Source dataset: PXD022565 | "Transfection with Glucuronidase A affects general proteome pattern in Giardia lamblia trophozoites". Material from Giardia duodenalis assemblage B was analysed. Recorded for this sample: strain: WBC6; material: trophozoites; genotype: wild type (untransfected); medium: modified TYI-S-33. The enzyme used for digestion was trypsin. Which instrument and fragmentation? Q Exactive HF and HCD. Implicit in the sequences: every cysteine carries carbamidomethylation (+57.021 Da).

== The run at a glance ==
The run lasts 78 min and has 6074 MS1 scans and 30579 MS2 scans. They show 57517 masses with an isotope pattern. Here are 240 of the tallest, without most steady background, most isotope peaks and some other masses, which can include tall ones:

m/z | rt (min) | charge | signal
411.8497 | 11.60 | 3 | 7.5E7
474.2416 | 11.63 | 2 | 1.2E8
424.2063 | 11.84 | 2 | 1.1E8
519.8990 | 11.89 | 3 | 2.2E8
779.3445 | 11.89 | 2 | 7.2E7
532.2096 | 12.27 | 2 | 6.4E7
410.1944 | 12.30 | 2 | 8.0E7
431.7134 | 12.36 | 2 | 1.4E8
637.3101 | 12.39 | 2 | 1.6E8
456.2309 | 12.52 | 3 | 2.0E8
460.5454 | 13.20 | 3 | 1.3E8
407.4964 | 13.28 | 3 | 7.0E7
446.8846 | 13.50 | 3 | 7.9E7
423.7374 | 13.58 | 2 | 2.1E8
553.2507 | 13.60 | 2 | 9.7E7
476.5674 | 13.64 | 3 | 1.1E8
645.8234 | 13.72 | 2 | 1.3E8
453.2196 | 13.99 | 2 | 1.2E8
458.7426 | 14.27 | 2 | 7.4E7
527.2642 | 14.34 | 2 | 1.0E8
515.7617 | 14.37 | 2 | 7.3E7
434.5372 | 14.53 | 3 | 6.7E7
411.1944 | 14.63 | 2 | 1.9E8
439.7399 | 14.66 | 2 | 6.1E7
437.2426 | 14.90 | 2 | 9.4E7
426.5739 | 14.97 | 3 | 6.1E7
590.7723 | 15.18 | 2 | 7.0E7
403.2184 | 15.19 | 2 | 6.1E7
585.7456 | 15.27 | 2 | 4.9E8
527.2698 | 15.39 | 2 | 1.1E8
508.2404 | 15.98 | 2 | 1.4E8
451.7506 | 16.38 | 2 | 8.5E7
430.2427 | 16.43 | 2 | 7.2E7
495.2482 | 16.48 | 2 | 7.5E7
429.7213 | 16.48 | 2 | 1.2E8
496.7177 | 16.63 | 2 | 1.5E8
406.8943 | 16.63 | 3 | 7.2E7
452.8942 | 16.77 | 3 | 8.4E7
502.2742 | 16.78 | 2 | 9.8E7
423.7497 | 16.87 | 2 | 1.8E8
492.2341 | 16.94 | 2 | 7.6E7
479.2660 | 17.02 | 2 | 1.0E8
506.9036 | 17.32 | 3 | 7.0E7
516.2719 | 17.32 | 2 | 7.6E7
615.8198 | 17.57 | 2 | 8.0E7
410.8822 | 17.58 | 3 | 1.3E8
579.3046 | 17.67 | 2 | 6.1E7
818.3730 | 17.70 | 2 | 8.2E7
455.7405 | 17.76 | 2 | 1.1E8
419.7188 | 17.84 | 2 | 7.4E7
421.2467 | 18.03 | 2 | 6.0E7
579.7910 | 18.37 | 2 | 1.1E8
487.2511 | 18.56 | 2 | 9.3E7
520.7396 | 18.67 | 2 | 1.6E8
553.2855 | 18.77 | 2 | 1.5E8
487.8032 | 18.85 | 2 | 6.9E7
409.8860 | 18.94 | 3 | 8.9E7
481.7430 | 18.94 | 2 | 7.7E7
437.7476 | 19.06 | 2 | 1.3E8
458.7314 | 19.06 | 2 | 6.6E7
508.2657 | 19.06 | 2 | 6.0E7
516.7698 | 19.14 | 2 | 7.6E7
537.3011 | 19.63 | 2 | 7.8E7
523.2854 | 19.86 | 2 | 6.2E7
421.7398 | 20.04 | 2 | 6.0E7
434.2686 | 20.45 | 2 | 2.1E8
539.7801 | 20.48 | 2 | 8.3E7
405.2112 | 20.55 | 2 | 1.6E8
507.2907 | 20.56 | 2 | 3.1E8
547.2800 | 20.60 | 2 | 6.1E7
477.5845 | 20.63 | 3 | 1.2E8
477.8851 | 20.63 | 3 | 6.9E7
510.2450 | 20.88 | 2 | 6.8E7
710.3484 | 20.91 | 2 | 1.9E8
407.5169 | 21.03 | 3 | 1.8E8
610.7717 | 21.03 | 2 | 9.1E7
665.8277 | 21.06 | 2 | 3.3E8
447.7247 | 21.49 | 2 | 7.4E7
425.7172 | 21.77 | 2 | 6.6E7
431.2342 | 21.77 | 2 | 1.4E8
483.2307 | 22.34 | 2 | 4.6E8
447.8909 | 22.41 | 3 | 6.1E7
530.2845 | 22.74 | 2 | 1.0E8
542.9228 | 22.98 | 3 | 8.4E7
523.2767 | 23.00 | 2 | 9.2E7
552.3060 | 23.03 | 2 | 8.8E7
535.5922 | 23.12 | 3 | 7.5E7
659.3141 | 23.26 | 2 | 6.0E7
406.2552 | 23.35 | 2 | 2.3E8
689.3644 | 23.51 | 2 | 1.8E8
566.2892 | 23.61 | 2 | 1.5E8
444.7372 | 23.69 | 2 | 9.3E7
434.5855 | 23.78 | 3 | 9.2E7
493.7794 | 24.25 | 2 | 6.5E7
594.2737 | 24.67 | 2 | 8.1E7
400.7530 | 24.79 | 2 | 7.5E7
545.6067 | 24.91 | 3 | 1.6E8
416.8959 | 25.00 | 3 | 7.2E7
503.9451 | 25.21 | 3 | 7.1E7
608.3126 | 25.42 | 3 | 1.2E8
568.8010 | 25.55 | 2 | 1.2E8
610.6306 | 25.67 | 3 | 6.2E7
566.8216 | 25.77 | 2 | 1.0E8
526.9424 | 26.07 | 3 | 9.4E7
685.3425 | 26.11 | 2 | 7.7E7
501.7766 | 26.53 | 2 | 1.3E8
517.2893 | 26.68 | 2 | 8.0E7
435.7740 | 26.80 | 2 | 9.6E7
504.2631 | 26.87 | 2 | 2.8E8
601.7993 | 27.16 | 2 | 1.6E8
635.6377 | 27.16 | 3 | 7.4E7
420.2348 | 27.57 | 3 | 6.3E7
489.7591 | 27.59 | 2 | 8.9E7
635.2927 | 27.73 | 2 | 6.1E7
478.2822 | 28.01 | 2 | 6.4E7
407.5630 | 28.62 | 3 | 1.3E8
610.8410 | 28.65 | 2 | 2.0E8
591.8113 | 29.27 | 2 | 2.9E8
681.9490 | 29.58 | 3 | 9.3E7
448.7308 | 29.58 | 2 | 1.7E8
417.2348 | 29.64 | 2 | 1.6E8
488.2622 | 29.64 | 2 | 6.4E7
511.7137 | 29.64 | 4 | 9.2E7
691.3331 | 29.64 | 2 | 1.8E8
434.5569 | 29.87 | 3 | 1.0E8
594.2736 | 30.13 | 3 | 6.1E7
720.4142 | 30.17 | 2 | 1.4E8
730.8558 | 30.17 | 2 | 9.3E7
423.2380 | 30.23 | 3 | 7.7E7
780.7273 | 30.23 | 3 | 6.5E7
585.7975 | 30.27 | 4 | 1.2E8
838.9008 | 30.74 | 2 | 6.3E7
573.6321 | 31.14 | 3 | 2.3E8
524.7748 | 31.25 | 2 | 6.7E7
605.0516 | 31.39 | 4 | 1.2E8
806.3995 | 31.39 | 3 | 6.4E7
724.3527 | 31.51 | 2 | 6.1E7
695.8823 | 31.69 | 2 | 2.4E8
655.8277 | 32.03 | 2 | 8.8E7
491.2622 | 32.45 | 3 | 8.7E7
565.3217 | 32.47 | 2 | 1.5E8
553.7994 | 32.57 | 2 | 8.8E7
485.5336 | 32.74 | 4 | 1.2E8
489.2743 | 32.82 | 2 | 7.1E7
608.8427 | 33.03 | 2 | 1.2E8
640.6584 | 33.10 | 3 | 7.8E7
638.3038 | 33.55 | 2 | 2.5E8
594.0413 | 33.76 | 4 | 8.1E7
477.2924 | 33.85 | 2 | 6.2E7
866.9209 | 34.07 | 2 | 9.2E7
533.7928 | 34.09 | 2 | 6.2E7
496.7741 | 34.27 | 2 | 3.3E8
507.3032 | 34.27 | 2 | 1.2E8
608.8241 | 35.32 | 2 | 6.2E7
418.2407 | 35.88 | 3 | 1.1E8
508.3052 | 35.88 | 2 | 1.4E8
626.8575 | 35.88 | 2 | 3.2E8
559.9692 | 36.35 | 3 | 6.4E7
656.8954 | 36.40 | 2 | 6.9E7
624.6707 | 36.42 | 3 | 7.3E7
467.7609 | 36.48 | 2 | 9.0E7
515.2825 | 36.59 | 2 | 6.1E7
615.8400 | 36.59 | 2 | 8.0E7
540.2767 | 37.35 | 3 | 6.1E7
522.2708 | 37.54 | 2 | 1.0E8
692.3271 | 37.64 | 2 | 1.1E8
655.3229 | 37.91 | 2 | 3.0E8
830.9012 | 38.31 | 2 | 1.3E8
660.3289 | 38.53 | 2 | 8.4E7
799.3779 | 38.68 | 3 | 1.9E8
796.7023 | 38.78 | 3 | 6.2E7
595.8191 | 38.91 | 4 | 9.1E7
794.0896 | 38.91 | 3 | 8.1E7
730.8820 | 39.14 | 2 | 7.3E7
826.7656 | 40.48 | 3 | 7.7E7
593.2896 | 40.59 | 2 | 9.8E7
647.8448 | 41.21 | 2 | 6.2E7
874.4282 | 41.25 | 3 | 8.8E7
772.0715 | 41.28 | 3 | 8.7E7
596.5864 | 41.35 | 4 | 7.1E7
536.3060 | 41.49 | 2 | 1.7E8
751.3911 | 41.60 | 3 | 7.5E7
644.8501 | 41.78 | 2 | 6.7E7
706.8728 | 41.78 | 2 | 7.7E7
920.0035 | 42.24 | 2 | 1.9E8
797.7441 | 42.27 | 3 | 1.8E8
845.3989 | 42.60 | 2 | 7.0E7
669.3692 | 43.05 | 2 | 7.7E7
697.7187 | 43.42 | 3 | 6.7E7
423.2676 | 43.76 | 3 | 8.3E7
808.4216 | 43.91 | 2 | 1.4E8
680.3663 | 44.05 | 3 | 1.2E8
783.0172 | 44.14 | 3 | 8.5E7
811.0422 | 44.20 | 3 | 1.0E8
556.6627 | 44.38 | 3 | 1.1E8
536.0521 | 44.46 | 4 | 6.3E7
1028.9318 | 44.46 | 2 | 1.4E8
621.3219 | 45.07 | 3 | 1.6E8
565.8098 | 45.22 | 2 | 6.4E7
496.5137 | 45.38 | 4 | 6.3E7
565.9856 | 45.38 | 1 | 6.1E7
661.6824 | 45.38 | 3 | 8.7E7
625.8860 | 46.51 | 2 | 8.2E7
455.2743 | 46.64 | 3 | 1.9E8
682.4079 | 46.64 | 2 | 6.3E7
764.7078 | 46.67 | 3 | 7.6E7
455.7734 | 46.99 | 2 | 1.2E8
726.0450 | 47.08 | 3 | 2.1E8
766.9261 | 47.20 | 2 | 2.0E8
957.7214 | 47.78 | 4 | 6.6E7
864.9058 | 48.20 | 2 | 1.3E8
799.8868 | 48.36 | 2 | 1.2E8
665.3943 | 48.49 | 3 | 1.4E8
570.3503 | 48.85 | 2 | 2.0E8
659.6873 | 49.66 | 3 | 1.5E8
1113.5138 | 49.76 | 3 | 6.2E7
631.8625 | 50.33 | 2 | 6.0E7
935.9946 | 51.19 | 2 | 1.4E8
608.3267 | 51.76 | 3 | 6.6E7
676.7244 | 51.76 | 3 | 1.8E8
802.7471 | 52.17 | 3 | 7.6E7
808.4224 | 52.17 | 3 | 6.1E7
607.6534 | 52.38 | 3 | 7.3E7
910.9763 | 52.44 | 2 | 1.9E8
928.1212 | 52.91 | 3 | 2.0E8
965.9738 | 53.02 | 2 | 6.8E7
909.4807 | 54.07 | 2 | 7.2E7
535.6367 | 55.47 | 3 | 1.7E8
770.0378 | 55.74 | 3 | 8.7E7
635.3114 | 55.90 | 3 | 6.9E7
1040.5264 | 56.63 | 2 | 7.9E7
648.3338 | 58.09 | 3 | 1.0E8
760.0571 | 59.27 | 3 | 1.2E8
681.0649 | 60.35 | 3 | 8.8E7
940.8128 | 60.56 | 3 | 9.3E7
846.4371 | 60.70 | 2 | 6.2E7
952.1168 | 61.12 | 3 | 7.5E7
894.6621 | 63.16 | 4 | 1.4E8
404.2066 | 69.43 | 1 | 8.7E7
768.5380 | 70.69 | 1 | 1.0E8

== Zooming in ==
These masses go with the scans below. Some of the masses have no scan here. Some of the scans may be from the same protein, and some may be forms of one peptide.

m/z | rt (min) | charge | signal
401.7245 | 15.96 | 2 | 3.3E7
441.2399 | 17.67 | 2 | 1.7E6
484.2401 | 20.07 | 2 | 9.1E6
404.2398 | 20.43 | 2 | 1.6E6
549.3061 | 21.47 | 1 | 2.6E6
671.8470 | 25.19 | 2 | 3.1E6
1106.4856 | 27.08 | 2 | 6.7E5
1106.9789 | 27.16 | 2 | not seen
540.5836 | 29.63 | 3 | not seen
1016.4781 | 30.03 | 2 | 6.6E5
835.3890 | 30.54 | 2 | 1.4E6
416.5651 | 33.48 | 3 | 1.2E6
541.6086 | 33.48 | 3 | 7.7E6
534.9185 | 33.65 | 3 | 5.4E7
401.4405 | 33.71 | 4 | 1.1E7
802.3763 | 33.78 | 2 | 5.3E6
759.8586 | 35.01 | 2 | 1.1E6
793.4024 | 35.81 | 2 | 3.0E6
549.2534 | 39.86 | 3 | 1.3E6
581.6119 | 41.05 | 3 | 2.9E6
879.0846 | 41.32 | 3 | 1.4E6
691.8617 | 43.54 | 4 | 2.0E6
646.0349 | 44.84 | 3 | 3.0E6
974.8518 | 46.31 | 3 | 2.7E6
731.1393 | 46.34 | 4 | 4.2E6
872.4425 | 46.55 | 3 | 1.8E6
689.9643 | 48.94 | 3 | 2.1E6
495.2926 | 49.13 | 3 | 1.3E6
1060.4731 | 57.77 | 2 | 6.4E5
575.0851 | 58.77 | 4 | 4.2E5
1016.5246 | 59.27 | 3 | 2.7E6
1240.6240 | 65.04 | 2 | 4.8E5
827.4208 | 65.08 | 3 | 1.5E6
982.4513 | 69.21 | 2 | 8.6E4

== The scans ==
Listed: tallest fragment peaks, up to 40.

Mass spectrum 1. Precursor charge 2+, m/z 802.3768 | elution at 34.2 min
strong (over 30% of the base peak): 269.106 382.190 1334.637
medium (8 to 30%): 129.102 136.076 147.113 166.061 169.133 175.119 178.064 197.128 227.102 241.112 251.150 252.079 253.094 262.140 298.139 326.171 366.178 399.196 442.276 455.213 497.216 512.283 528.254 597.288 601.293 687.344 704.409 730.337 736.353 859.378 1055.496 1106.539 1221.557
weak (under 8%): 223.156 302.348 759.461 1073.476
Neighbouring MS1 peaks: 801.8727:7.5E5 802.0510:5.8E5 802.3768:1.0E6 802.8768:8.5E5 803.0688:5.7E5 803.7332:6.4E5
First choice: MHLDCTFSVLHDK at M+1
ID confidence: 0.99
Assigned peaks: 129.102 -> y1-H2O; 147.113 -> y1; 223.156 -> internal HL-CO; 241.112 -> a2; 251.150 -> internal HL; 253.094 -> internal HD; 262.140 -> y2; 269.106 -> b2; 366.178 -> internal HLD; 382.190 -> b3; 399.196 -> y3; 497.216 -> b4; 512.283 -> y4; 736.353 -> y12^2; 1106.539 -> y9; 1221.557 -> y10; 1334.637 -> y11

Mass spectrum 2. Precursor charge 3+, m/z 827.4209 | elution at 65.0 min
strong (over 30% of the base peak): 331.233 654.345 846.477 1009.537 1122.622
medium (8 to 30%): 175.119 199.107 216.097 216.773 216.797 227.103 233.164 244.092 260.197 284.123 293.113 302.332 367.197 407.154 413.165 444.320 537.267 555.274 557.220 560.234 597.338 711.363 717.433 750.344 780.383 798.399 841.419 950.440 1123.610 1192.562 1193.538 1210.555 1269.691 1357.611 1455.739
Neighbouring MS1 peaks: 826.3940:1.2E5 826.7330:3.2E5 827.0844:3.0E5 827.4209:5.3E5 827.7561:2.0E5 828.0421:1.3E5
First choice: QDPTLVGSPEGEFIYECLLALK at M+1
ID confidence: 0.99
Assigned peaks: 199.107 -> internal PT; 216.097 -> a2; 227.103 -> internal PE; 244.092 -> b2; 260.197 -> y2; 284.123 -> internal PEG; 293.113 -> internal YE; 331.233 -> y3; 413.165 -> internal PEGE; 444.320 -> y4; 537.267 -> b5-H2O; 555.274 -> b5; 560.234 -> internal PEGEF; 654.345 -> b6; 711.363 -> b7; 717.433 -> y6; 780.383 -> b8-H2O; 798.399 -> b8; 841.419 -> y14^2; 846.477 -> y7; 1009.537 -> y8; 1122.622 -> y9; 1193.538 -> b12-NH3; 1210.555 -> b12; 1269.691 -> y10; 1455.739 -> y12

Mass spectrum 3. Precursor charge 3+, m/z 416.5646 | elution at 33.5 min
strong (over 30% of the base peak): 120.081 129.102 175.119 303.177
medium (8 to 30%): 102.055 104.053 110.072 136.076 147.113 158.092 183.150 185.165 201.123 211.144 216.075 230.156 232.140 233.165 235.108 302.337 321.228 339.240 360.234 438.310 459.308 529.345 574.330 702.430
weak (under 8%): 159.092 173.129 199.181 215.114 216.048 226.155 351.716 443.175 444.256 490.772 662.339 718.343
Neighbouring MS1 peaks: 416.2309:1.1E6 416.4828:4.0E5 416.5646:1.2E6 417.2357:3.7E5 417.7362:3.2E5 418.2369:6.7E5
First choice: FKSPEELIAGR at M+1
ID confidence: 0.75
Assigned peaks: 102.055 -> immonium E; 120.081 -> immonium F; 158.092 -> y1-NH3; 175.119 -> y1; 215.114 -> y2-NH3; 232.140 -> y2; 303.177 -> y3; 443.175 -> internal SPEE; 529.345 -> y5; 718.343 -> b6

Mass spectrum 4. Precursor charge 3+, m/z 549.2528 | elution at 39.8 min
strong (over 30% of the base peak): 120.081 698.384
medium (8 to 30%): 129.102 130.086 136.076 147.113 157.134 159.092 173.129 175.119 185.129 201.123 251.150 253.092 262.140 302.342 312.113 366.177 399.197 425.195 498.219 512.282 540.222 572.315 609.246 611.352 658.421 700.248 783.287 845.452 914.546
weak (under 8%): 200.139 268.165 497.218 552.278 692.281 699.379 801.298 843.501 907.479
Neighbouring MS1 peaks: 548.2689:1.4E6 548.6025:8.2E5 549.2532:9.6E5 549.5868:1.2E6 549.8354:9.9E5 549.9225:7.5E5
First choice: [+43.0058]-MHLDCTFSVLHDK
ID confidence: 0.85
Assigned peaks: 120.081 -> immonium F; 129.102 -> y1-H2O; 130.086 -> y1-NH3; 147.113 -> y1; 251.150 -> internal HL; 253.092 -> internal HD; 262.140 -> y2; 312.113 -> b2; 366.177 -> internal HLD; 399.197 -> y3; 425.195 -> b3; 512.282 -> y4; 540.222 -> b4; 611.352 -> y5; 698.384 -> y6; 700.248 -> b5; 783.287 -> b6-H2O; 801.298 -> b6; 845.452 -> y7

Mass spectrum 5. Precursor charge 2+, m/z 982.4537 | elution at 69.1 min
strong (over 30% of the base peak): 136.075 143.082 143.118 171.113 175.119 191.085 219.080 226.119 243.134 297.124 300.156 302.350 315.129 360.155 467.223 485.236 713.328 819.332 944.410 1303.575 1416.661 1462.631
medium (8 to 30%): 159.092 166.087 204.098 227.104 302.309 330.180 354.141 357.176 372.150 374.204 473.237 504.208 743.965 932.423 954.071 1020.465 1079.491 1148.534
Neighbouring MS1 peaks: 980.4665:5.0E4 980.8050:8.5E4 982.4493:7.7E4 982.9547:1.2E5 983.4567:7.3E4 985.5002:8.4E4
First choice: none found

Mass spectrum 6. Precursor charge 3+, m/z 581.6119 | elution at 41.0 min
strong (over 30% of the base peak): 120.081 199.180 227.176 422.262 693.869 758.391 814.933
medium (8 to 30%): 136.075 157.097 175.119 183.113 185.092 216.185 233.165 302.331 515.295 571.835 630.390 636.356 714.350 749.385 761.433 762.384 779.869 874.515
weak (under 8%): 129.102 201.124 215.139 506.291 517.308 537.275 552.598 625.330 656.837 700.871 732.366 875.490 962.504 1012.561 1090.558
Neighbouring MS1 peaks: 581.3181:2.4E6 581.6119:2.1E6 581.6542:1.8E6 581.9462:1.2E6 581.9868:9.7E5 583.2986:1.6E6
First choice: SPMDDGEHIMIQITR
ID confidence: 0.99
Source protein: non-specific serine/threonine protein kinase (QR46_0082, A0A132P0V1)
Assigned peaks: 157.097 -> a2; 175.119 -> y1; 185.092 -> b2; 506.291 -> y8^2; 517.308 -> y4; 552.598 -> y14^3; 630.390 -> y5; 656.837 -> y11^2; 714.350 -> y12^2; 761.433 -> y6; 779.869 -> y13^2; 874.515 -> y7
Probably co-isolated: LFQYVQSLHSYVTR, 3+, precursor 580.97. Ions: 625.330 -> y5; 762.384 -> y6; 962.504 -> y8; 1090.558 -> y9

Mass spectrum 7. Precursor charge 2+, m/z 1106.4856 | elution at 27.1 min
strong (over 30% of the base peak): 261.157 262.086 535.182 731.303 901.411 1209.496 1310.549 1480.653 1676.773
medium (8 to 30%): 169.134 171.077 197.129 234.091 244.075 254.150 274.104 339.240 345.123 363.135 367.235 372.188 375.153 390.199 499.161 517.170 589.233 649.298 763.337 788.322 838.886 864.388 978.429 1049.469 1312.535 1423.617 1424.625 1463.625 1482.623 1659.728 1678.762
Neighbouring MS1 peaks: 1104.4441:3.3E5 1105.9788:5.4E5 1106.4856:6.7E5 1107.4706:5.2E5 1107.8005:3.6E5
First choice: CTTGDPVGITCANTNCVENK at M+1
ID confidence: 0.99
Assigned peaks: 169.134 -> internal PV-CO; 197.129 -> internal PV; 234.091 -> a2; 244.075 -> b2-H2O; 254.150 -> internal PVG; 261.157 -> y2; 262.086 -> b2; 274.104 -> internal TGD; 345.123 -> b3-H2O; 363.135 -> b3; 367.235 -> internal PVGI; 372.188 -> y3-H2O; 375.153 -> internal TTGD; 390.199 -> y3; 517.170 -> b5-H2O; 535.182 -> b5; 649.298 -> y5; 731.303 -> b7; 763.337 -> y6; 788.322 -> b8; 838.886 -> y15^2; 864.388 -> y7; 901.411 -> b9; 978.429 -> y8; 1049.469 -> y9; 1209.496 -> y10; 1310.549 -> y11; 1423.617 -> y12; 1424.625 -> y12+i; 1463.625 -> y13-NH3; 1480.653 -> y13; 1676.773 -> y15

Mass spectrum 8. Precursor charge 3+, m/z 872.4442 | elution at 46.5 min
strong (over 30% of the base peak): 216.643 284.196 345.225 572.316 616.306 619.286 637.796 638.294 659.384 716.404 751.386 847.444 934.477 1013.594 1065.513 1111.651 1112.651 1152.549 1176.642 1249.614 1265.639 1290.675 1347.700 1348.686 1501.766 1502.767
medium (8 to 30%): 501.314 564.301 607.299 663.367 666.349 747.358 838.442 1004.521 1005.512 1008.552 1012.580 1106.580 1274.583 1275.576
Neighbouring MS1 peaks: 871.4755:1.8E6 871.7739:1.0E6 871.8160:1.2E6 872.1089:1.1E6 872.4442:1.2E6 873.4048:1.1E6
First choice: RGTGTVPTSFSTGVISMSMGGTGVGLR at M+2
ID confidence: 0.90
Assigned peaks: 345.225 -> y3; 501.314 -> y5; 572.316 -> b6; 616.306 -> b13-H2O^2; 659.384 -> y7; 716.404 -> y8; 847.444 -> y9; 934.477 -> y10; 1004.521 -> b10; 1065.513 -> y11; 1152.549 -> y12; 1249.614 -> b13; 1265.639 -> y13; 1348.686 -> b14

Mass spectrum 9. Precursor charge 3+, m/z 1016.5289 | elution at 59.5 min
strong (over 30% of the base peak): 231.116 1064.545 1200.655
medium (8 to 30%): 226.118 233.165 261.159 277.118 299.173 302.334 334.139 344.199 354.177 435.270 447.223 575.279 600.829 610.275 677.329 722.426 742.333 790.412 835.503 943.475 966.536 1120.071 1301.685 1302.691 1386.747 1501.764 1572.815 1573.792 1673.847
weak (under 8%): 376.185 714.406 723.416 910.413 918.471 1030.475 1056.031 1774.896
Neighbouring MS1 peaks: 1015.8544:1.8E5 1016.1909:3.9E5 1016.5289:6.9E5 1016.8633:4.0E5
First choice: VMIFEGLQPQQTTADSVPHMISTVFIR at M+2
ID confidence: 0.99
Assigned peaks: 226.118 -> internal QP; 231.116 -> b2; 233.165 -> internal IF-CO; 261.159 -> internal IF; 277.118 -> internal FE; 334.139 -> internal FEG; 344.199 -> b3; 354.177 -> internal QPQ; 435.270 -> y3; 447.223 -> internal IFEG; 600.829 -> y10^2; 677.329 -> b6; 722.426 -> y6; 790.412 -> b7; 835.503 -> y7; 918.471 -> b8; 943.475 -> y17-NH3^2; 966.536 -> y8; 1056.031 -> y19-NH3^2; 1064.545 -> y19^2; 1120.071 -> y20-NH3^2; 1200.655 -> y10; 1386.747 -> y12; 1501.764 -> y13; 1572.815 -> y14; 1673.847 -> y15; 1774.896 -> y16

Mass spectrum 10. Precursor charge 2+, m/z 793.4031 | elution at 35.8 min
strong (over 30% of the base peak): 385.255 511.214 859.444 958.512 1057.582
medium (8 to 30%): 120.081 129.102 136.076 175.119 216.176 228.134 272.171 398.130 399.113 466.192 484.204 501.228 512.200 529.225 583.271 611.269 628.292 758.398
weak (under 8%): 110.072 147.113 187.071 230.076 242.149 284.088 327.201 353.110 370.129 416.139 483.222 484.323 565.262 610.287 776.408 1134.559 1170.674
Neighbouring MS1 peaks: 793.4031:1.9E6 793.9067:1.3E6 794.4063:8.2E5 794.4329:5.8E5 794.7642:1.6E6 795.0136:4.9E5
First choice: EGDNLVVTCNVPLR
ID confidence: 0.99
Assigned peaks: 175.119 -> y1; 187.071 -> b2; 228.134 -> internal NL; 230.076 -> internal DN; 284.088 -> b3-H2O; 327.201 -> internal NLV; 385.255 -> y3; 398.130 -> b4-H2O; 399.113 -> b4-NH3; 416.139 -> b4; 484.323 -> y4; 501.228 -> a5; 511.214 -> b5-H2O; 512.200 -> b5-NH3; 529.225 -> b5; 610.287 -> b6-H2O; 611.269 -> b6-NH3; 628.292 -> b6; 758.398 -> y6; 859.444 -> y7; 958.512 -> y8; 1057.582 -> y9; 1170.674 -> y10

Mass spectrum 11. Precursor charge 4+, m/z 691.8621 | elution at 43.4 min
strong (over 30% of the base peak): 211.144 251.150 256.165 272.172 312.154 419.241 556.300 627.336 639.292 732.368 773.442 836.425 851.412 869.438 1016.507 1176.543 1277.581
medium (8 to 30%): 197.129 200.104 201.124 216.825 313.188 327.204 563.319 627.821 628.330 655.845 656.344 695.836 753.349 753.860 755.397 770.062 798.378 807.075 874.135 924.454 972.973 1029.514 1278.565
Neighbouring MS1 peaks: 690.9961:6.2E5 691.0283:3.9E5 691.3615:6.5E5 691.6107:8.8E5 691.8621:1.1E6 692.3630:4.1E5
First choice: AALAQIHLDKPVDITCFNQAHFPR at M+2
ID confidence: 0.99
Assigned peaks: 197.129 -> internal PV; 200.104 -> internal AQ; 251.150 -> internal IH; 256.165 -> b3; 272.172 -> y2; 312.154 -> internal PVD; 313.188 -> internal LAQ; 327.204 -> b4; 419.241 -> y3; 556.300 -> y4; 627.336 -> y5; 639.292 -> y10^2; 655.845 -> y22^4; 695.836 -> y11^2; 732.368 -> y18^3; 753.349 -> y12^2; 755.397 -> y6; 770.062 -> y19^3; 836.425 -> y21^3; 851.412 -> y14^2; 869.438 -> y7; 972.973 -> y16^2; 1016.507 -> y8; 1029.514 -> y17^2; 1176.543 -> y9; 1277.581 -> y10

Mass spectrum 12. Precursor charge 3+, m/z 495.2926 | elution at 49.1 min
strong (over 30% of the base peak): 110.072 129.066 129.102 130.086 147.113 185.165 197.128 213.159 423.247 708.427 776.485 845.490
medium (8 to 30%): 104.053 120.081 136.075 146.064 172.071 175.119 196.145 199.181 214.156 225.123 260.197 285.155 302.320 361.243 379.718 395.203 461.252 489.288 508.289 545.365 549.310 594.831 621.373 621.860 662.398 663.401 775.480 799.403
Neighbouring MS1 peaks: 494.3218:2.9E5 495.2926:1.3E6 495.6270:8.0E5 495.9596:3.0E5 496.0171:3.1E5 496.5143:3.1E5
First choice: QIGNLLHYALTLK
ID confidence: 0.99
Assigned peaks: 110.072 -> immonium H; 129.102 -> y1-H2O; 130.086 -> y1-NH3; 136.075 -> immonium Y; 147.113 -> y1; 172.071 -> internal GN; 214.156 -> a2; 225.123 -> b2-NH3; 260.197 -> y2; 285.155 -> internal IGN; 361.243 -> y3; 379.718 -> b7-H2O^2; 395.203 -> b4-H2O; 423.247 -> y7^2; 461.252 -> b8-H2O^2; 489.288 -> precursor-H2O^3; 508.289 -> b5-H2O; 545.365 -> y5; 621.373 -> b6-H2O; 621.860 -> y11^2; 708.427 -> y6; 845.490 -> y7

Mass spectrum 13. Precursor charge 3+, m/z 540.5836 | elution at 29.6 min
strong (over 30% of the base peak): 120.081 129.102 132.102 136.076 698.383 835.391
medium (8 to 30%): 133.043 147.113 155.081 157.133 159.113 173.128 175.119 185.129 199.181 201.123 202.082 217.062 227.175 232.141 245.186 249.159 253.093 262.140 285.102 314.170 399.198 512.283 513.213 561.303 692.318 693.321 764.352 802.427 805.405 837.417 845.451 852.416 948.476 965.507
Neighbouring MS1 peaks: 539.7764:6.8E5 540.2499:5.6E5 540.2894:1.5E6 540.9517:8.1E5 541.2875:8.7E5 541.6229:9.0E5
First choice: M[+15.9949]HLDCTFSVLHDK at M+1
ID confidence: 0.99
Assigned peaks: 120.081 -> immonium F; 129.102 -> y1-H2O; 133.043 -> immonium C(cam); 147.113 -> y1; 262.140 -> y2; 285.102 -> b2; 399.198 -> y3; 512.283 -> y4; 513.213 -> b4; 698.383 -> y6; 845.451 -> y7

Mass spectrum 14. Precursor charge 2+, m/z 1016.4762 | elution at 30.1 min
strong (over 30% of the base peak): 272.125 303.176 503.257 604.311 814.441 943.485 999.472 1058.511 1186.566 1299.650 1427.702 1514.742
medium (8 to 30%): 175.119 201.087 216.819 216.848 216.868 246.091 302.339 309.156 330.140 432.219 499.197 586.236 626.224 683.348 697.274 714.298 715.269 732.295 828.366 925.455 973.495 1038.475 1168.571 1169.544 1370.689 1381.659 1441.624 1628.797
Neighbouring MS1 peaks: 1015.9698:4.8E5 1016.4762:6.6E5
First choice: EAAMNSGAIQDEPLTAEQR at M+1
ID confidence: 0.99
Assigned peaks: 175.119 -> y1; 201.087 -> b2; 246.091 -> internal MN; 272.125 -> b3; 303.176 -> y2; 330.140 -> internal NSGA; 432.219 -> y3; 499.197 -> b5-H2O; 503.257 -> y4; 586.236 -> b6-H2O; 604.311 -> y5; 714.298 -> b8-H2O; 715.269 -> b8-NH3; 732.295 -> b8; 814.441 -> y7; 828.366 -> b9-NH3; 943.485 -> y8; 1058.511 -> y9; 1168.571 -> y10-H2O; 1169.544 -> y10-NH3; 1186.566 -> y10; 1299.650 -> y11; 1370.689 -> y12; 1427.702 -> y13; 1514.742 -> y14; 1628.797 -> y15

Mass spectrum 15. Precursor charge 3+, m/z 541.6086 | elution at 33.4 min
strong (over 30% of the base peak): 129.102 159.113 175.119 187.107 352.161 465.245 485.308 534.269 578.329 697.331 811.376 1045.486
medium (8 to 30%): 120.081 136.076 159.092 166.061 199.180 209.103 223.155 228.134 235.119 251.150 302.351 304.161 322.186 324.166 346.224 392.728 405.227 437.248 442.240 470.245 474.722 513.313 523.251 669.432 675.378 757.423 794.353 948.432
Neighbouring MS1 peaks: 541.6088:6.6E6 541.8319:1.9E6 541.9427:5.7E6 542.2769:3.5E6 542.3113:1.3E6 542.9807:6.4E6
First choice: [+42.0106]-TAHILPHNYEMVR
ID confidence: 0.99
Source protein: non-specific serine/threonine protein kinase (QR46_0082, A0A132P0V1)
Assigned peaks: 136.076 -> immonium Y; 175.119 -> y1; 187.107 -> a2; 209.103 -> internal AH; 223.155 -> internal HI-CO; 235.119 -> internal PH; 251.150 -> internal HI; 322.186 -> internal AHI; 324.166 -> a3; 352.161 -> b3; 405.227 -> y3; 437.248 -> a4; 465.245 -> b4; 470.245 -> y11^3; 474.722 -> y7^2; 523.251 -> y8^2; 534.269 -> y4; 578.329 -> b5; 675.378 -> b6; 697.331 -> y5; 794.353 -> y6-NH3; 811.376 -> y6; 948.432 -> y7; 1045.486 -> y8

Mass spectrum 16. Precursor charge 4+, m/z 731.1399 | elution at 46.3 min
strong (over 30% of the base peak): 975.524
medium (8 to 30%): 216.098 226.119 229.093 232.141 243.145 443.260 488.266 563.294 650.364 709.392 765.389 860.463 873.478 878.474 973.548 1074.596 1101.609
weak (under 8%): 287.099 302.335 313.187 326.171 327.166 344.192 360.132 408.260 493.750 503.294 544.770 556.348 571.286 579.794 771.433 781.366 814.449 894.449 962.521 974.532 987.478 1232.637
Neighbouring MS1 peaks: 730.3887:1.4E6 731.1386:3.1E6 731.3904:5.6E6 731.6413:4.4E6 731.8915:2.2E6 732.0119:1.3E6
First choice: QAILKGDYDTASQLTNKVPLDFTNLR
ID confidence: 0.90
Assigned peaks: 216.098 -> internal SQ; 243.145 -> y4-H2O^2; 313.187 -> b3; 326.171 -> internal PLD; 344.192 -> internal TNK; 408.260 -> b4-H2O; 443.260 -> internal TNKV; 488.266 -> y8^2; 493.750 -> b9-H2O^2; 503.294 -> y4; 544.770 -> b10-NH3^2; 579.794 -> b11-H2O^2; 650.364 -> y5; 709.392 -> y12^2; 765.389 -> y6; 860.463 -> y7-H2O; 873.478 -> y15^2; 878.474 -> y7; 975.524 -> y8; 987.478 -> b9-NH3; 1074.596 -> y9

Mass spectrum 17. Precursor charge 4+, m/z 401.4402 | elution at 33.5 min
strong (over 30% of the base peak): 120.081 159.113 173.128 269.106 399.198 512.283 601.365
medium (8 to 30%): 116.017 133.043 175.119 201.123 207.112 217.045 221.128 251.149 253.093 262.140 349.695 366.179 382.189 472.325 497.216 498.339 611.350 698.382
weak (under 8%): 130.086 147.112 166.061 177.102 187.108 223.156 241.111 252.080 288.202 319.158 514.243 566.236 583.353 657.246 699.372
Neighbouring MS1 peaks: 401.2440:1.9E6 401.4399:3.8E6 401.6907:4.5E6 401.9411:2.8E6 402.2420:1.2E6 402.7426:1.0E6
Compared with scan 4, this peptide measures about 43.00 Da lighter. Recurring here: that scan's y1, y2, y3, y4, y5 and y6. Moved by the same mass: that scan's b2 to 269.106, b3 to 382.189, b4 to 497.216, b5 to 657.246.
First choice: MHLDCTFSVLHDK
ID confidence: 0.99
Assigned peaks: 120.081 -> immonium F; 130.086 -> y1-NH3; 133.043 -> immonium C(cam); 147.112 -> y1; 159.113 -> internal SV-CO; 187.108 -> internal SV; 223.156 -> internal HL-CO; 241.111 -> a2; 251.149 -> internal HL; 253.093 -> internal HD; 262.140 -> y2; 269.106 -> b2; 349.695 -> y6^2; 366.179 -> internal HLD; 382.189 -> b3; 399.198 -> y3; 497.216 -> b4; 512.283 -> y4; 611.350 -> y5; 657.246 -> b5; 698.382 -> y6

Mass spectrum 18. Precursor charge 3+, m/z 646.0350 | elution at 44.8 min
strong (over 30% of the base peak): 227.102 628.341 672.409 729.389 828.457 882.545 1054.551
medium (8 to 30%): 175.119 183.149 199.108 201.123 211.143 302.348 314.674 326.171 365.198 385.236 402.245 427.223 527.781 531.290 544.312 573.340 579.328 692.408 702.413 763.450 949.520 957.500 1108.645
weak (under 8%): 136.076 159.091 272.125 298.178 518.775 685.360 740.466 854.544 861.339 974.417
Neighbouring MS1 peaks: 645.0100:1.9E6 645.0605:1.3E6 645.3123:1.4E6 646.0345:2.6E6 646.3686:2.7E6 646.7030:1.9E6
First choice: KPLSFVPLPEVTPEQVR
ID confidence: 0.99
Assigned peaks: 175.119 -> y1; 183.149 -> internal PL-CO; 199.108 -> internal TP; 201.123 -> internal LS; 211.143 -> internal PL; 227.102 -> internal PE; 298.178 -> internal PLS; 314.674 -> y5^2; 326.171 -> internal PEV; 365.198 -> y6^2; 385.236 -> b7^2; 402.245 -> y3; 518.775 -> y9-H2O^2; 527.781 -> y9^2; 531.290 -> y4; 544.312 -> internal PLSFV; 573.340 -> b5; 628.341 -> y5; 672.409 -> b6; 729.389 -> y6; 828.457 -> y7; 854.544 -> a8; 882.545 -> b8; 957.500 -> y8; 1054.551 -> y9; 1108.645 -> b10

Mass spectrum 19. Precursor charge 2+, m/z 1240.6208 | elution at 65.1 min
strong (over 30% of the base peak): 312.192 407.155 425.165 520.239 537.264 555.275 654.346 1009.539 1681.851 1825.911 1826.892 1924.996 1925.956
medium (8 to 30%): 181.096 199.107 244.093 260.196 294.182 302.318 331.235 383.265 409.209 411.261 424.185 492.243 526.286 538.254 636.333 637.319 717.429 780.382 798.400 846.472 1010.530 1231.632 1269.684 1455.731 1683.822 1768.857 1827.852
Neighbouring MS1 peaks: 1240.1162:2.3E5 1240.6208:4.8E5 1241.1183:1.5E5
First choice: QDPTLVGSPEGEFIYECLLALK at M+1
ID confidence: 0.99
Assigned peaks: 181.096 -> internal PT-H2O; 199.107 -> internal PT; 244.093 -> b2; 260.196 -> y2; 294.182 -> internal PTL-H2O; 312.192 -> internal PTL; 331.235 -> y3; 411.261 -> internal PTLV; 424.185 -> b4-H2O; 425.165 -> b4-NH3; 537.264 -> b5-H2O; 538.254 -> b5-NH3; 555.275 -> b5; 636.333 -> b6-H2O; 637.319 -> b6-NH3; 654.346 -> b6; 717.429 -> y6; 780.382 -> b8-H2O; 798.400 -> b8; 846.472 -> y7; 1009.539 -> y8; 1010.530 -> y18-H2O^2; 1231.632 -> precursor-NH3^2; 1269.684 -> y10; 1455.731 -> y12; 1681.851 -> y14; 1768.857 -> y15; 1825.911 -> y16; 1924.996 -> y17

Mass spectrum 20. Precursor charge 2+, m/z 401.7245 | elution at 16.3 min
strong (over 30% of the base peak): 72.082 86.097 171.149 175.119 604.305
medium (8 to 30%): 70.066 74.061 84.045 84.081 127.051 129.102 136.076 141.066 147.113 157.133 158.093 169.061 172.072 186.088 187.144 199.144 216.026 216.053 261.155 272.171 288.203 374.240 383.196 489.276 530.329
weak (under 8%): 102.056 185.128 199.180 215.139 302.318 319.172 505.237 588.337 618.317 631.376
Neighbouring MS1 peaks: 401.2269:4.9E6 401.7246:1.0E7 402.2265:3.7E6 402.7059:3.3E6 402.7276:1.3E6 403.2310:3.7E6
First choice: VVDGIGSR
ID confidence: 0.98
Assigned peaks: 72.082 -> immonium V; 86.097 -> immonium L/I; 158.093 -> y1-NH3; 171.149 -> a2; 175.119 -> y1; 199.144 -> b2; 319.172 -> y3; 489.276 -> y5; 604.305 -> y6

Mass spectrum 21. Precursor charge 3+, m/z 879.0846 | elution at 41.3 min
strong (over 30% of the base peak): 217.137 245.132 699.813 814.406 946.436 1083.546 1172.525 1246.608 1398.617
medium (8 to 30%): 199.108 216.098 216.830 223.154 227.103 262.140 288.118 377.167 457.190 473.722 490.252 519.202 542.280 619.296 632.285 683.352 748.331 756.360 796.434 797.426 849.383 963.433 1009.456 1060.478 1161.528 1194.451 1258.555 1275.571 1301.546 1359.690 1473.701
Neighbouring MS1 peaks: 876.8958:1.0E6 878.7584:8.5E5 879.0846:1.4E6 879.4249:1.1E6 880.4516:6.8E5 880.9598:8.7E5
First choice: FIEHGVITADYLNTNPTEEIDDK at M+1
ID confidence: 0.80
Close rivals: FIEHGVITADYLN[+0.9840]TNPTEEIDDK (confidence 0.05)
Assigned peaks for the first candidate: 199.108 -> internal PT; 216.098 -> internal NT; 262.140 -> y2; 288.118 -> internal TAD; 377.167 -> y3; 457.190 -> internal PTEE; 473.722 -> y8^2; 490.252 -> y4; 542.280 -> b10^2; 619.296 -> y5; 683.352 -> b6; 748.331 -> y6; 796.434 -> b7; 849.383 -> y7; 946.436 -> y8; 1060.478 -> y9; 1083.546 -> b10; 1161.528 -> y10; 1246.608 -> b11; 1258.555 -> y11-NH3; 1275.571 -> y11; 1359.690 -> b12

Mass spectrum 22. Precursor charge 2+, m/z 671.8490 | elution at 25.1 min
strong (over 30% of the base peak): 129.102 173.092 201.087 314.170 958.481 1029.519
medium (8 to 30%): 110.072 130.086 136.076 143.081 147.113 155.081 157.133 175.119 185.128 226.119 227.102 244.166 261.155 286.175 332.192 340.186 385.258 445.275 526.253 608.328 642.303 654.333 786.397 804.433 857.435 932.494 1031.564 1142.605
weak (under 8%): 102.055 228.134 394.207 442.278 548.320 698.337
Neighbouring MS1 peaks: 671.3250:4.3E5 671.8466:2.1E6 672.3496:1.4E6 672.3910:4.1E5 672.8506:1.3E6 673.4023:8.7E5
First choice: AELATADPELANK
ID confidence: 0.99
Assigned peaks: 102.055 -> immonium E; 129.102 -> y1-H2O; 130.086 -> y1-NH3; 147.113 -> y1; 157.133 -> internal LA-CO; 173.092 -> a2; 185.128 -> internal LA; 201.087 -> b2; 227.102 -> internal PE; 261.155 -> y2; 286.175 -> a3; 314.170 -> b3; 332.192 -> y3; 340.186 -> internal PEL; 445.275 -> y4; 786.397 -> y7; 857.435 -> y8; 958.481 -> y9; 1029.519 -> y10; 1142.605 -> y11
Probably co-isolated: AGPSVQQQYPIR, 2+, precursor 672.36. Ions: 175.119 -> y1; 226.119 -> b3; 385.258 -> y3; 548.320 -> y4; 804.433 -> y6; 932.494 -> y7; 1031.564 -> y8

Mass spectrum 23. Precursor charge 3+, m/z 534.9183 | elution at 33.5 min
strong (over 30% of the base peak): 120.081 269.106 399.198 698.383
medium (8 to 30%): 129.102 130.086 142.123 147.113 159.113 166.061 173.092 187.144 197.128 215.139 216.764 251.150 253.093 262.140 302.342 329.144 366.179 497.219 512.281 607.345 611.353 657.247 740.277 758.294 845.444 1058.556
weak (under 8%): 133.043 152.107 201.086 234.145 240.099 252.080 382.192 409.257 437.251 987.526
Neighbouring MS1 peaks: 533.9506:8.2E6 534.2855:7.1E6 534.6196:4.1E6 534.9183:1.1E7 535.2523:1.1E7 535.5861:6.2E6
Same neutral mass as scan 17, in a different charge state and at about the same time. Recurring here: that scan's b4, b5, y1, y2, y3, y4, y5 and y6.
First choice: MHLDCTFSVLHDK
ID confidence: 0.99
Assigned peaks: 120.081 -> immonium F; 129.102 -> y1-H2O; 130.086 -> y1-NH3; 133.043 -> immonium C(cam); 147.113 -> y1; 251.150 -> internal HL; 253.093 -> internal HD; 262.140 -> y2; 269.106 -> b2; 366.179 -> internal HLD; 382.192 -> b3; 399.198 -> y3; 437.251 -> internal SVLH; 497.219 -> b4; 512.281 -> y4; 611.353 -> y5; 657.247 -> b5; 698.383 -> y6; 740.277 -> b6-H2O; 758.294 -> b6; 845.444 -> y7

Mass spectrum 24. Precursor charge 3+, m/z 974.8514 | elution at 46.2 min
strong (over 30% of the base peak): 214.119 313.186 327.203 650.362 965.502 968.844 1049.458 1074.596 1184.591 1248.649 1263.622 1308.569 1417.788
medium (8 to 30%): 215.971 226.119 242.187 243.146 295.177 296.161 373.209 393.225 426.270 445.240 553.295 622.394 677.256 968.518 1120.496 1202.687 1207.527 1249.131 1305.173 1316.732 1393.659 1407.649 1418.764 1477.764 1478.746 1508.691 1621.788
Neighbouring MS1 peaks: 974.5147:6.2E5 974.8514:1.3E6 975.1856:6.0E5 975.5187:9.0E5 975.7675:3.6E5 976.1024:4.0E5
First choice: QAILKGDYDTASQLTNKVPLDFTNLR at M+1
ID confidence: 0.90
Assigned peaks: 242.187 -> internal LK; 243.146 -> y4-H2O^2; 295.177 -> b3-H2O; 296.161 -> b3-NH3; 313.186 -> b3; 426.270 -> b4; 445.240 -> b8^2; 650.362 -> y5; 965.502 -> b18-NH3^2; 968.518 -> precursor-H2O^3; 968.844 -> precursor-NH3^3; 1074.596 -> y9; 1184.591 -> y21^2; 1202.687 -> y10; 1248.649 -> y22^2; 1263.622 -> b12; 1305.173 -> y23^2; 1316.732 -> y11; 1417.788 -> y12

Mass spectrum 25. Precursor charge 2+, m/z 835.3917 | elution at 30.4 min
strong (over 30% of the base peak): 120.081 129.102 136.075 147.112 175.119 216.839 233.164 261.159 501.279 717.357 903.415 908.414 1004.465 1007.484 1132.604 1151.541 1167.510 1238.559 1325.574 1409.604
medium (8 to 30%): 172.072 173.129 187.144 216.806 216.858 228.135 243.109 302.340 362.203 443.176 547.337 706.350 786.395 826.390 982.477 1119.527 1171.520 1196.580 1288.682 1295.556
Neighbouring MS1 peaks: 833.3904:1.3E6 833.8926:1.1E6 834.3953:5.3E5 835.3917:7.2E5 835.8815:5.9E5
First choice: FINGACVSDACITNK
ID confidence: 0.90
Assigned peaks: 120.081 -> immonium F; 129.102 -> y1-H2O; 147.112 -> y1; 233.164 -> a2; 243.109 -> internal NGA; 261.159 -> b2; 362.203 -> y3; 706.350 -> y6; 826.390 -> precursor-H2O^2; 908.414 -> y8; 1007.484 -> y9; 1167.510 -> y10; 1238.559 -> y11; 1295.556 -> y12; 1409.604 -> b13

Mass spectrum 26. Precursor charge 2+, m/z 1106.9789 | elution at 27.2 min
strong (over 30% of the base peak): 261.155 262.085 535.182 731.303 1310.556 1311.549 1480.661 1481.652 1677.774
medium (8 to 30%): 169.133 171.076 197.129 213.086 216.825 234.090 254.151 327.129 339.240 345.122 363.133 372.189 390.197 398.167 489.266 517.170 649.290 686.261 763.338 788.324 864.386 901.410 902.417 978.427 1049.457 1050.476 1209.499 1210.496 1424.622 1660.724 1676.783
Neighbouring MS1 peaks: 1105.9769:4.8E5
First choice: CTTGDPVGITCANTNCVENK at M+2
ID confidence: 0.99
Assigned peaks: 169.133 -> internal PV-CO; 197.129 -> internal PV; 213.086 -> internal DP; 234.090 -> a2; 254.151 -> internal PVG; 261.155 -> y2; 262.085 -> b2; 345.122 -> b3-H2O; 363.133 -> b3; 372.189 -> y3-H2O; 390.197 -> y3; 489.266 -> y4; 517.170 -> b5-H2O; 535.182 -> b5; 649.290 -> y5; 731.303 -> b7; 763.338 -> y6; 788.324 -> b8; 864.386 -> y7; 901.410 -> b9; 902.417 -> b9+i; 978.427 -> y8; 1049.457 -> y9; 1209.499 -> y10; 1210.496 -> y10+i; 1310.556 -> y11; 1311.549 -> y11+i; 1480.661 -> y13; 1481.652 -> y13+i; 1676.783 -> y15; 1677.774 -> y15+i

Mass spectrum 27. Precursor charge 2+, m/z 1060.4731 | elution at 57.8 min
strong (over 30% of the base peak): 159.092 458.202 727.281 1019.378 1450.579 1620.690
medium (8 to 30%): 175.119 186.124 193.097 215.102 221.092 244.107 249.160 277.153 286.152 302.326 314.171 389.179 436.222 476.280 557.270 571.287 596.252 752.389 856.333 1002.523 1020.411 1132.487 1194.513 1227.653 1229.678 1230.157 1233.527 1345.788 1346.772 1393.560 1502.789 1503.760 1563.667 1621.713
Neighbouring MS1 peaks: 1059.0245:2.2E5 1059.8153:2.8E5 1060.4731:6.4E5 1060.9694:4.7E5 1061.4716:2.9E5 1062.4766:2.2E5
First choice: VDVWGIGCTLYEMCTGMK
ID confidence: 0.99
Source protein: non-specific serine/threonine protein kinase (QR46_0082, A0A132P0V1)
Assigned peaks: 159.092 -> immonium W; 215.102 -> b2; 244.107 -> internal WG; 249.160 -> internal LY-CO; 277.153 -> internal LY; 286.152 -> internal VW; 314.171 -> b3; 436.222 -> y4; 458.202 -> internal DVWG; 557.270 -> b5; 596.252 -> y5; 856.333 -> y7; 1132.487 -> y9; 1233.527 -> y10; 1393.560 -> y11; 1450.579 -> y12; 1563.667 -> y13; 1620.690 -> y14

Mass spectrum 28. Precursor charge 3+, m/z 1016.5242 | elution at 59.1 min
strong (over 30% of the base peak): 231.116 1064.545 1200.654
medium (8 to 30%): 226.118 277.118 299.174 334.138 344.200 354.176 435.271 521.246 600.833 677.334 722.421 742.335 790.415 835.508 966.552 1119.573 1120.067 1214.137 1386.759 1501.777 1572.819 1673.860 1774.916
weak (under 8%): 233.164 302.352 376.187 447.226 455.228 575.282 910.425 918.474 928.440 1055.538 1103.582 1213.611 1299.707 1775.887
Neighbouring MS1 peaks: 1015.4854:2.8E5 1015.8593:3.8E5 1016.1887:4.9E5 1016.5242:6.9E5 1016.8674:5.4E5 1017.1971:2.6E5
First choice: VMIFEGLQPQQTTADSVPHMISTVFIR at M+2
ID confidence: 0.99
Assigned peaks: 226.118 -> internal QP; 231.116 -> b2; 277.118 -> internal FE; 334.138 -> internal FEG; 344.200 -> b3; 354.176 -> internal QPQ; 435.271 -> y3; 447.226 -> internal IFEG; 521.246 -> internal MIFE; 600.833 -> y10^2; 677.334 -> b6; 722.421 -> y6; 790.415 -> b7; 835.508 -> y7; 918.474 -> b8; 966.552 -> y8; 1055.538 -> y19-H2O^2; 1064.545 -> y19^2; 1103.582 -> y9; 1119.573 -> y20-H2O^2; 1120.067 -> y20-NH3^2; 1200.654 -> y10; 1213.611 -> y22^2; 1299.707 -> y11; 1386.759 -> y12; 1501.777 -> y13; 1572.819 -> y14; 1673.860 -> y15; 1774.916 -> y16

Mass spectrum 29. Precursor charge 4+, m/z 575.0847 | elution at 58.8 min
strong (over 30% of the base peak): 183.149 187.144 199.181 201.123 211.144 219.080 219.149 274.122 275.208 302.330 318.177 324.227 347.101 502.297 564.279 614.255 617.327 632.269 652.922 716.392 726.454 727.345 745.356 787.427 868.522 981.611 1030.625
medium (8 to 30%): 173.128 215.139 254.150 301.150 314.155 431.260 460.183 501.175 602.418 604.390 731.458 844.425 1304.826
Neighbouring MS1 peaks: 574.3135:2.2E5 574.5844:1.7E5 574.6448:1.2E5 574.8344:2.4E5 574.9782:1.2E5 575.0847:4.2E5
First choice: LCADATLVFPLLLHETILKK at M+2
ID confidence: 0.99
Assigned peaks: 183.149 -> internal PL-CO; 187.144 -> internal TL-CO; 211.144 -> internal PL; 215.139 -> internal TL; 274.122 -> b2; 275.208 -> y2; 324.227 -> internal PLL; 347.101 -> internal CAD; 460.183 -> b4; 602.418 -> y5; 604.390 -> y10^2; 614.255 -> b6-H2O; 632.269 -> b6; 652.922 -> y11^2; 726.454 -> y12^2; 727.345 -> b7-H2O; 731.458 -> y6; 745.356 -> b7; 844.425 -> b8; 868.522 -> y7; 981.611 -> y8; 1304.826 -> y11

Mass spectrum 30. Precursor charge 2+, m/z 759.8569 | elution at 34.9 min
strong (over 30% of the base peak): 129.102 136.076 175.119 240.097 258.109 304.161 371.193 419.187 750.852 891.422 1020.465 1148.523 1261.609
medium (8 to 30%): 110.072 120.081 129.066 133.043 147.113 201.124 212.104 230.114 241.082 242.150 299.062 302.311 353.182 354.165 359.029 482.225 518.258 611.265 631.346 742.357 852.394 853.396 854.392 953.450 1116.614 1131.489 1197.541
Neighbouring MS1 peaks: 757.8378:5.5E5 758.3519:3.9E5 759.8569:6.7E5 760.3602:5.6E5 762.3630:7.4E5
First choice: QELQEMELVDER
ID confidence: 0.99
Assigned peaks: 175.119 -> y1; 230.114 -> a2; 240.097 -> b2-H2O; 241.082 -> b2-NH3; 242.150 -> internal LQ; 258.109 -> b2; 304.161 -> y2; 353.182 -> b3-H2O; 354.165 -> b3-NH3; 371.193 -> b3; 419.187 -> y3; 482.225 -> b4-NH3; 518.258 -> y4; 611.265 -> b5-NH3; 631.346 -> y5; 750.852 -> precursor-H2O^2; 891.422 -> y7; 1020.465 -> y8; 1131.489 -> y9-NH3; 1148.523 -> y9; 1197.541 -> b10-H2O; 1261.609 -> y10

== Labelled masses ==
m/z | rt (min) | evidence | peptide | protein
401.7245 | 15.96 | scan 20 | VVDGIGSR | -
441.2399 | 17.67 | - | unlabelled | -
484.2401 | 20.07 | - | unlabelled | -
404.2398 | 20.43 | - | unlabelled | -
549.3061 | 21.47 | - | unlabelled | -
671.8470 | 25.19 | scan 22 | AELATADPELANK | -
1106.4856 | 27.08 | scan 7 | CTTGDPVGITCANTNCVENK at M+1 | -
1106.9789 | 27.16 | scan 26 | CTTGDPVGITCANTNCVENK at M+2 | -
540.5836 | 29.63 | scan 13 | M[+15.9949]HLDCTFSVLHDK at M+1 | -
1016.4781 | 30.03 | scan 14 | EAAMNSGAIQDEPLTAEQR at M+1 | -
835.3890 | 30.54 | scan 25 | FINGACVSDACITNK | -
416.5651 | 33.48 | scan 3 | FKSPEELIAGR at M+1 (uncertain) | -
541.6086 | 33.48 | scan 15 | [+42.0106]-TAHILPHNYEMVR | non-specific serine/threonine protein kinase (A0A132P0V1)
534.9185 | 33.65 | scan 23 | MHLDCTFSVLHDK | -
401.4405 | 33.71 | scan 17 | MHLDCTFSVLHDK | -
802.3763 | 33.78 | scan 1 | MHLDCTFSVLHDK at M+1 | -
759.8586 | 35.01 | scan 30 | QELQEMELVDER | -
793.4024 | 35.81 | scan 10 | EGDNLVVTCNVPLR | -
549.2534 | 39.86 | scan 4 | [+43.0058]-MHLDCTFSVLHDK | -
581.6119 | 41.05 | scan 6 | SPMDDGEHIMIQITR | non-specific serine/threonine protein kinase (A0A132P0V1)
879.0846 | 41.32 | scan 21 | FIEHGVITADYLNTNPTEEIDDK at M+1 (uncertain) | -
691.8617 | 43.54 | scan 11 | AALAQIHLDKPVDITCFNQAHFPR at M+2 | -
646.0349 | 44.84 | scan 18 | KPLSFVPLPEVTPEQVR | -
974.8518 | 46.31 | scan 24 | QAILKGDYDTASQLTNKVPLDFTNLR at M+1 | -
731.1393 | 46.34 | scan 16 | QAILKGDYDTASQLTNKVPLDFTNLR | -
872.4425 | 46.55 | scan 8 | RGTGTVPTSFSTGVISMSMGGTGVGLR at M+2 | -
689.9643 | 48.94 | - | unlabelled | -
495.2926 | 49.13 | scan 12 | QIGNLLHYALTLK | -
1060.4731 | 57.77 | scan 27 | VDVWGIGCTLYEMCTGMK | non-specific serine/threonine protein kinase (A0A132P0V1)
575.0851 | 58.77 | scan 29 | LCADATLVFPLLLHETILKK at M+2 | -
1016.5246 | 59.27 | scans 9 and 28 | VMIFEGLQPQQTTADSVPHMISTVFIR at M+2 | -
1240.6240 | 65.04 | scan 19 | QDPTLVGSPEGEFIYECLLALK at M+1 | -
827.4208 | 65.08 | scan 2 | QDPTLVGSPEGEFIYECLLALK at M+1 | -
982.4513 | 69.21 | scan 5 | unlabelled | -

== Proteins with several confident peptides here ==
- Scans 6, 15 and 27: 3 peptides of non-specific serine/threonine protein kinase (QR46_0082, A0A132P0V1). These scans cover residues 2-14, 75-89 and 209-226 of its 287 residues.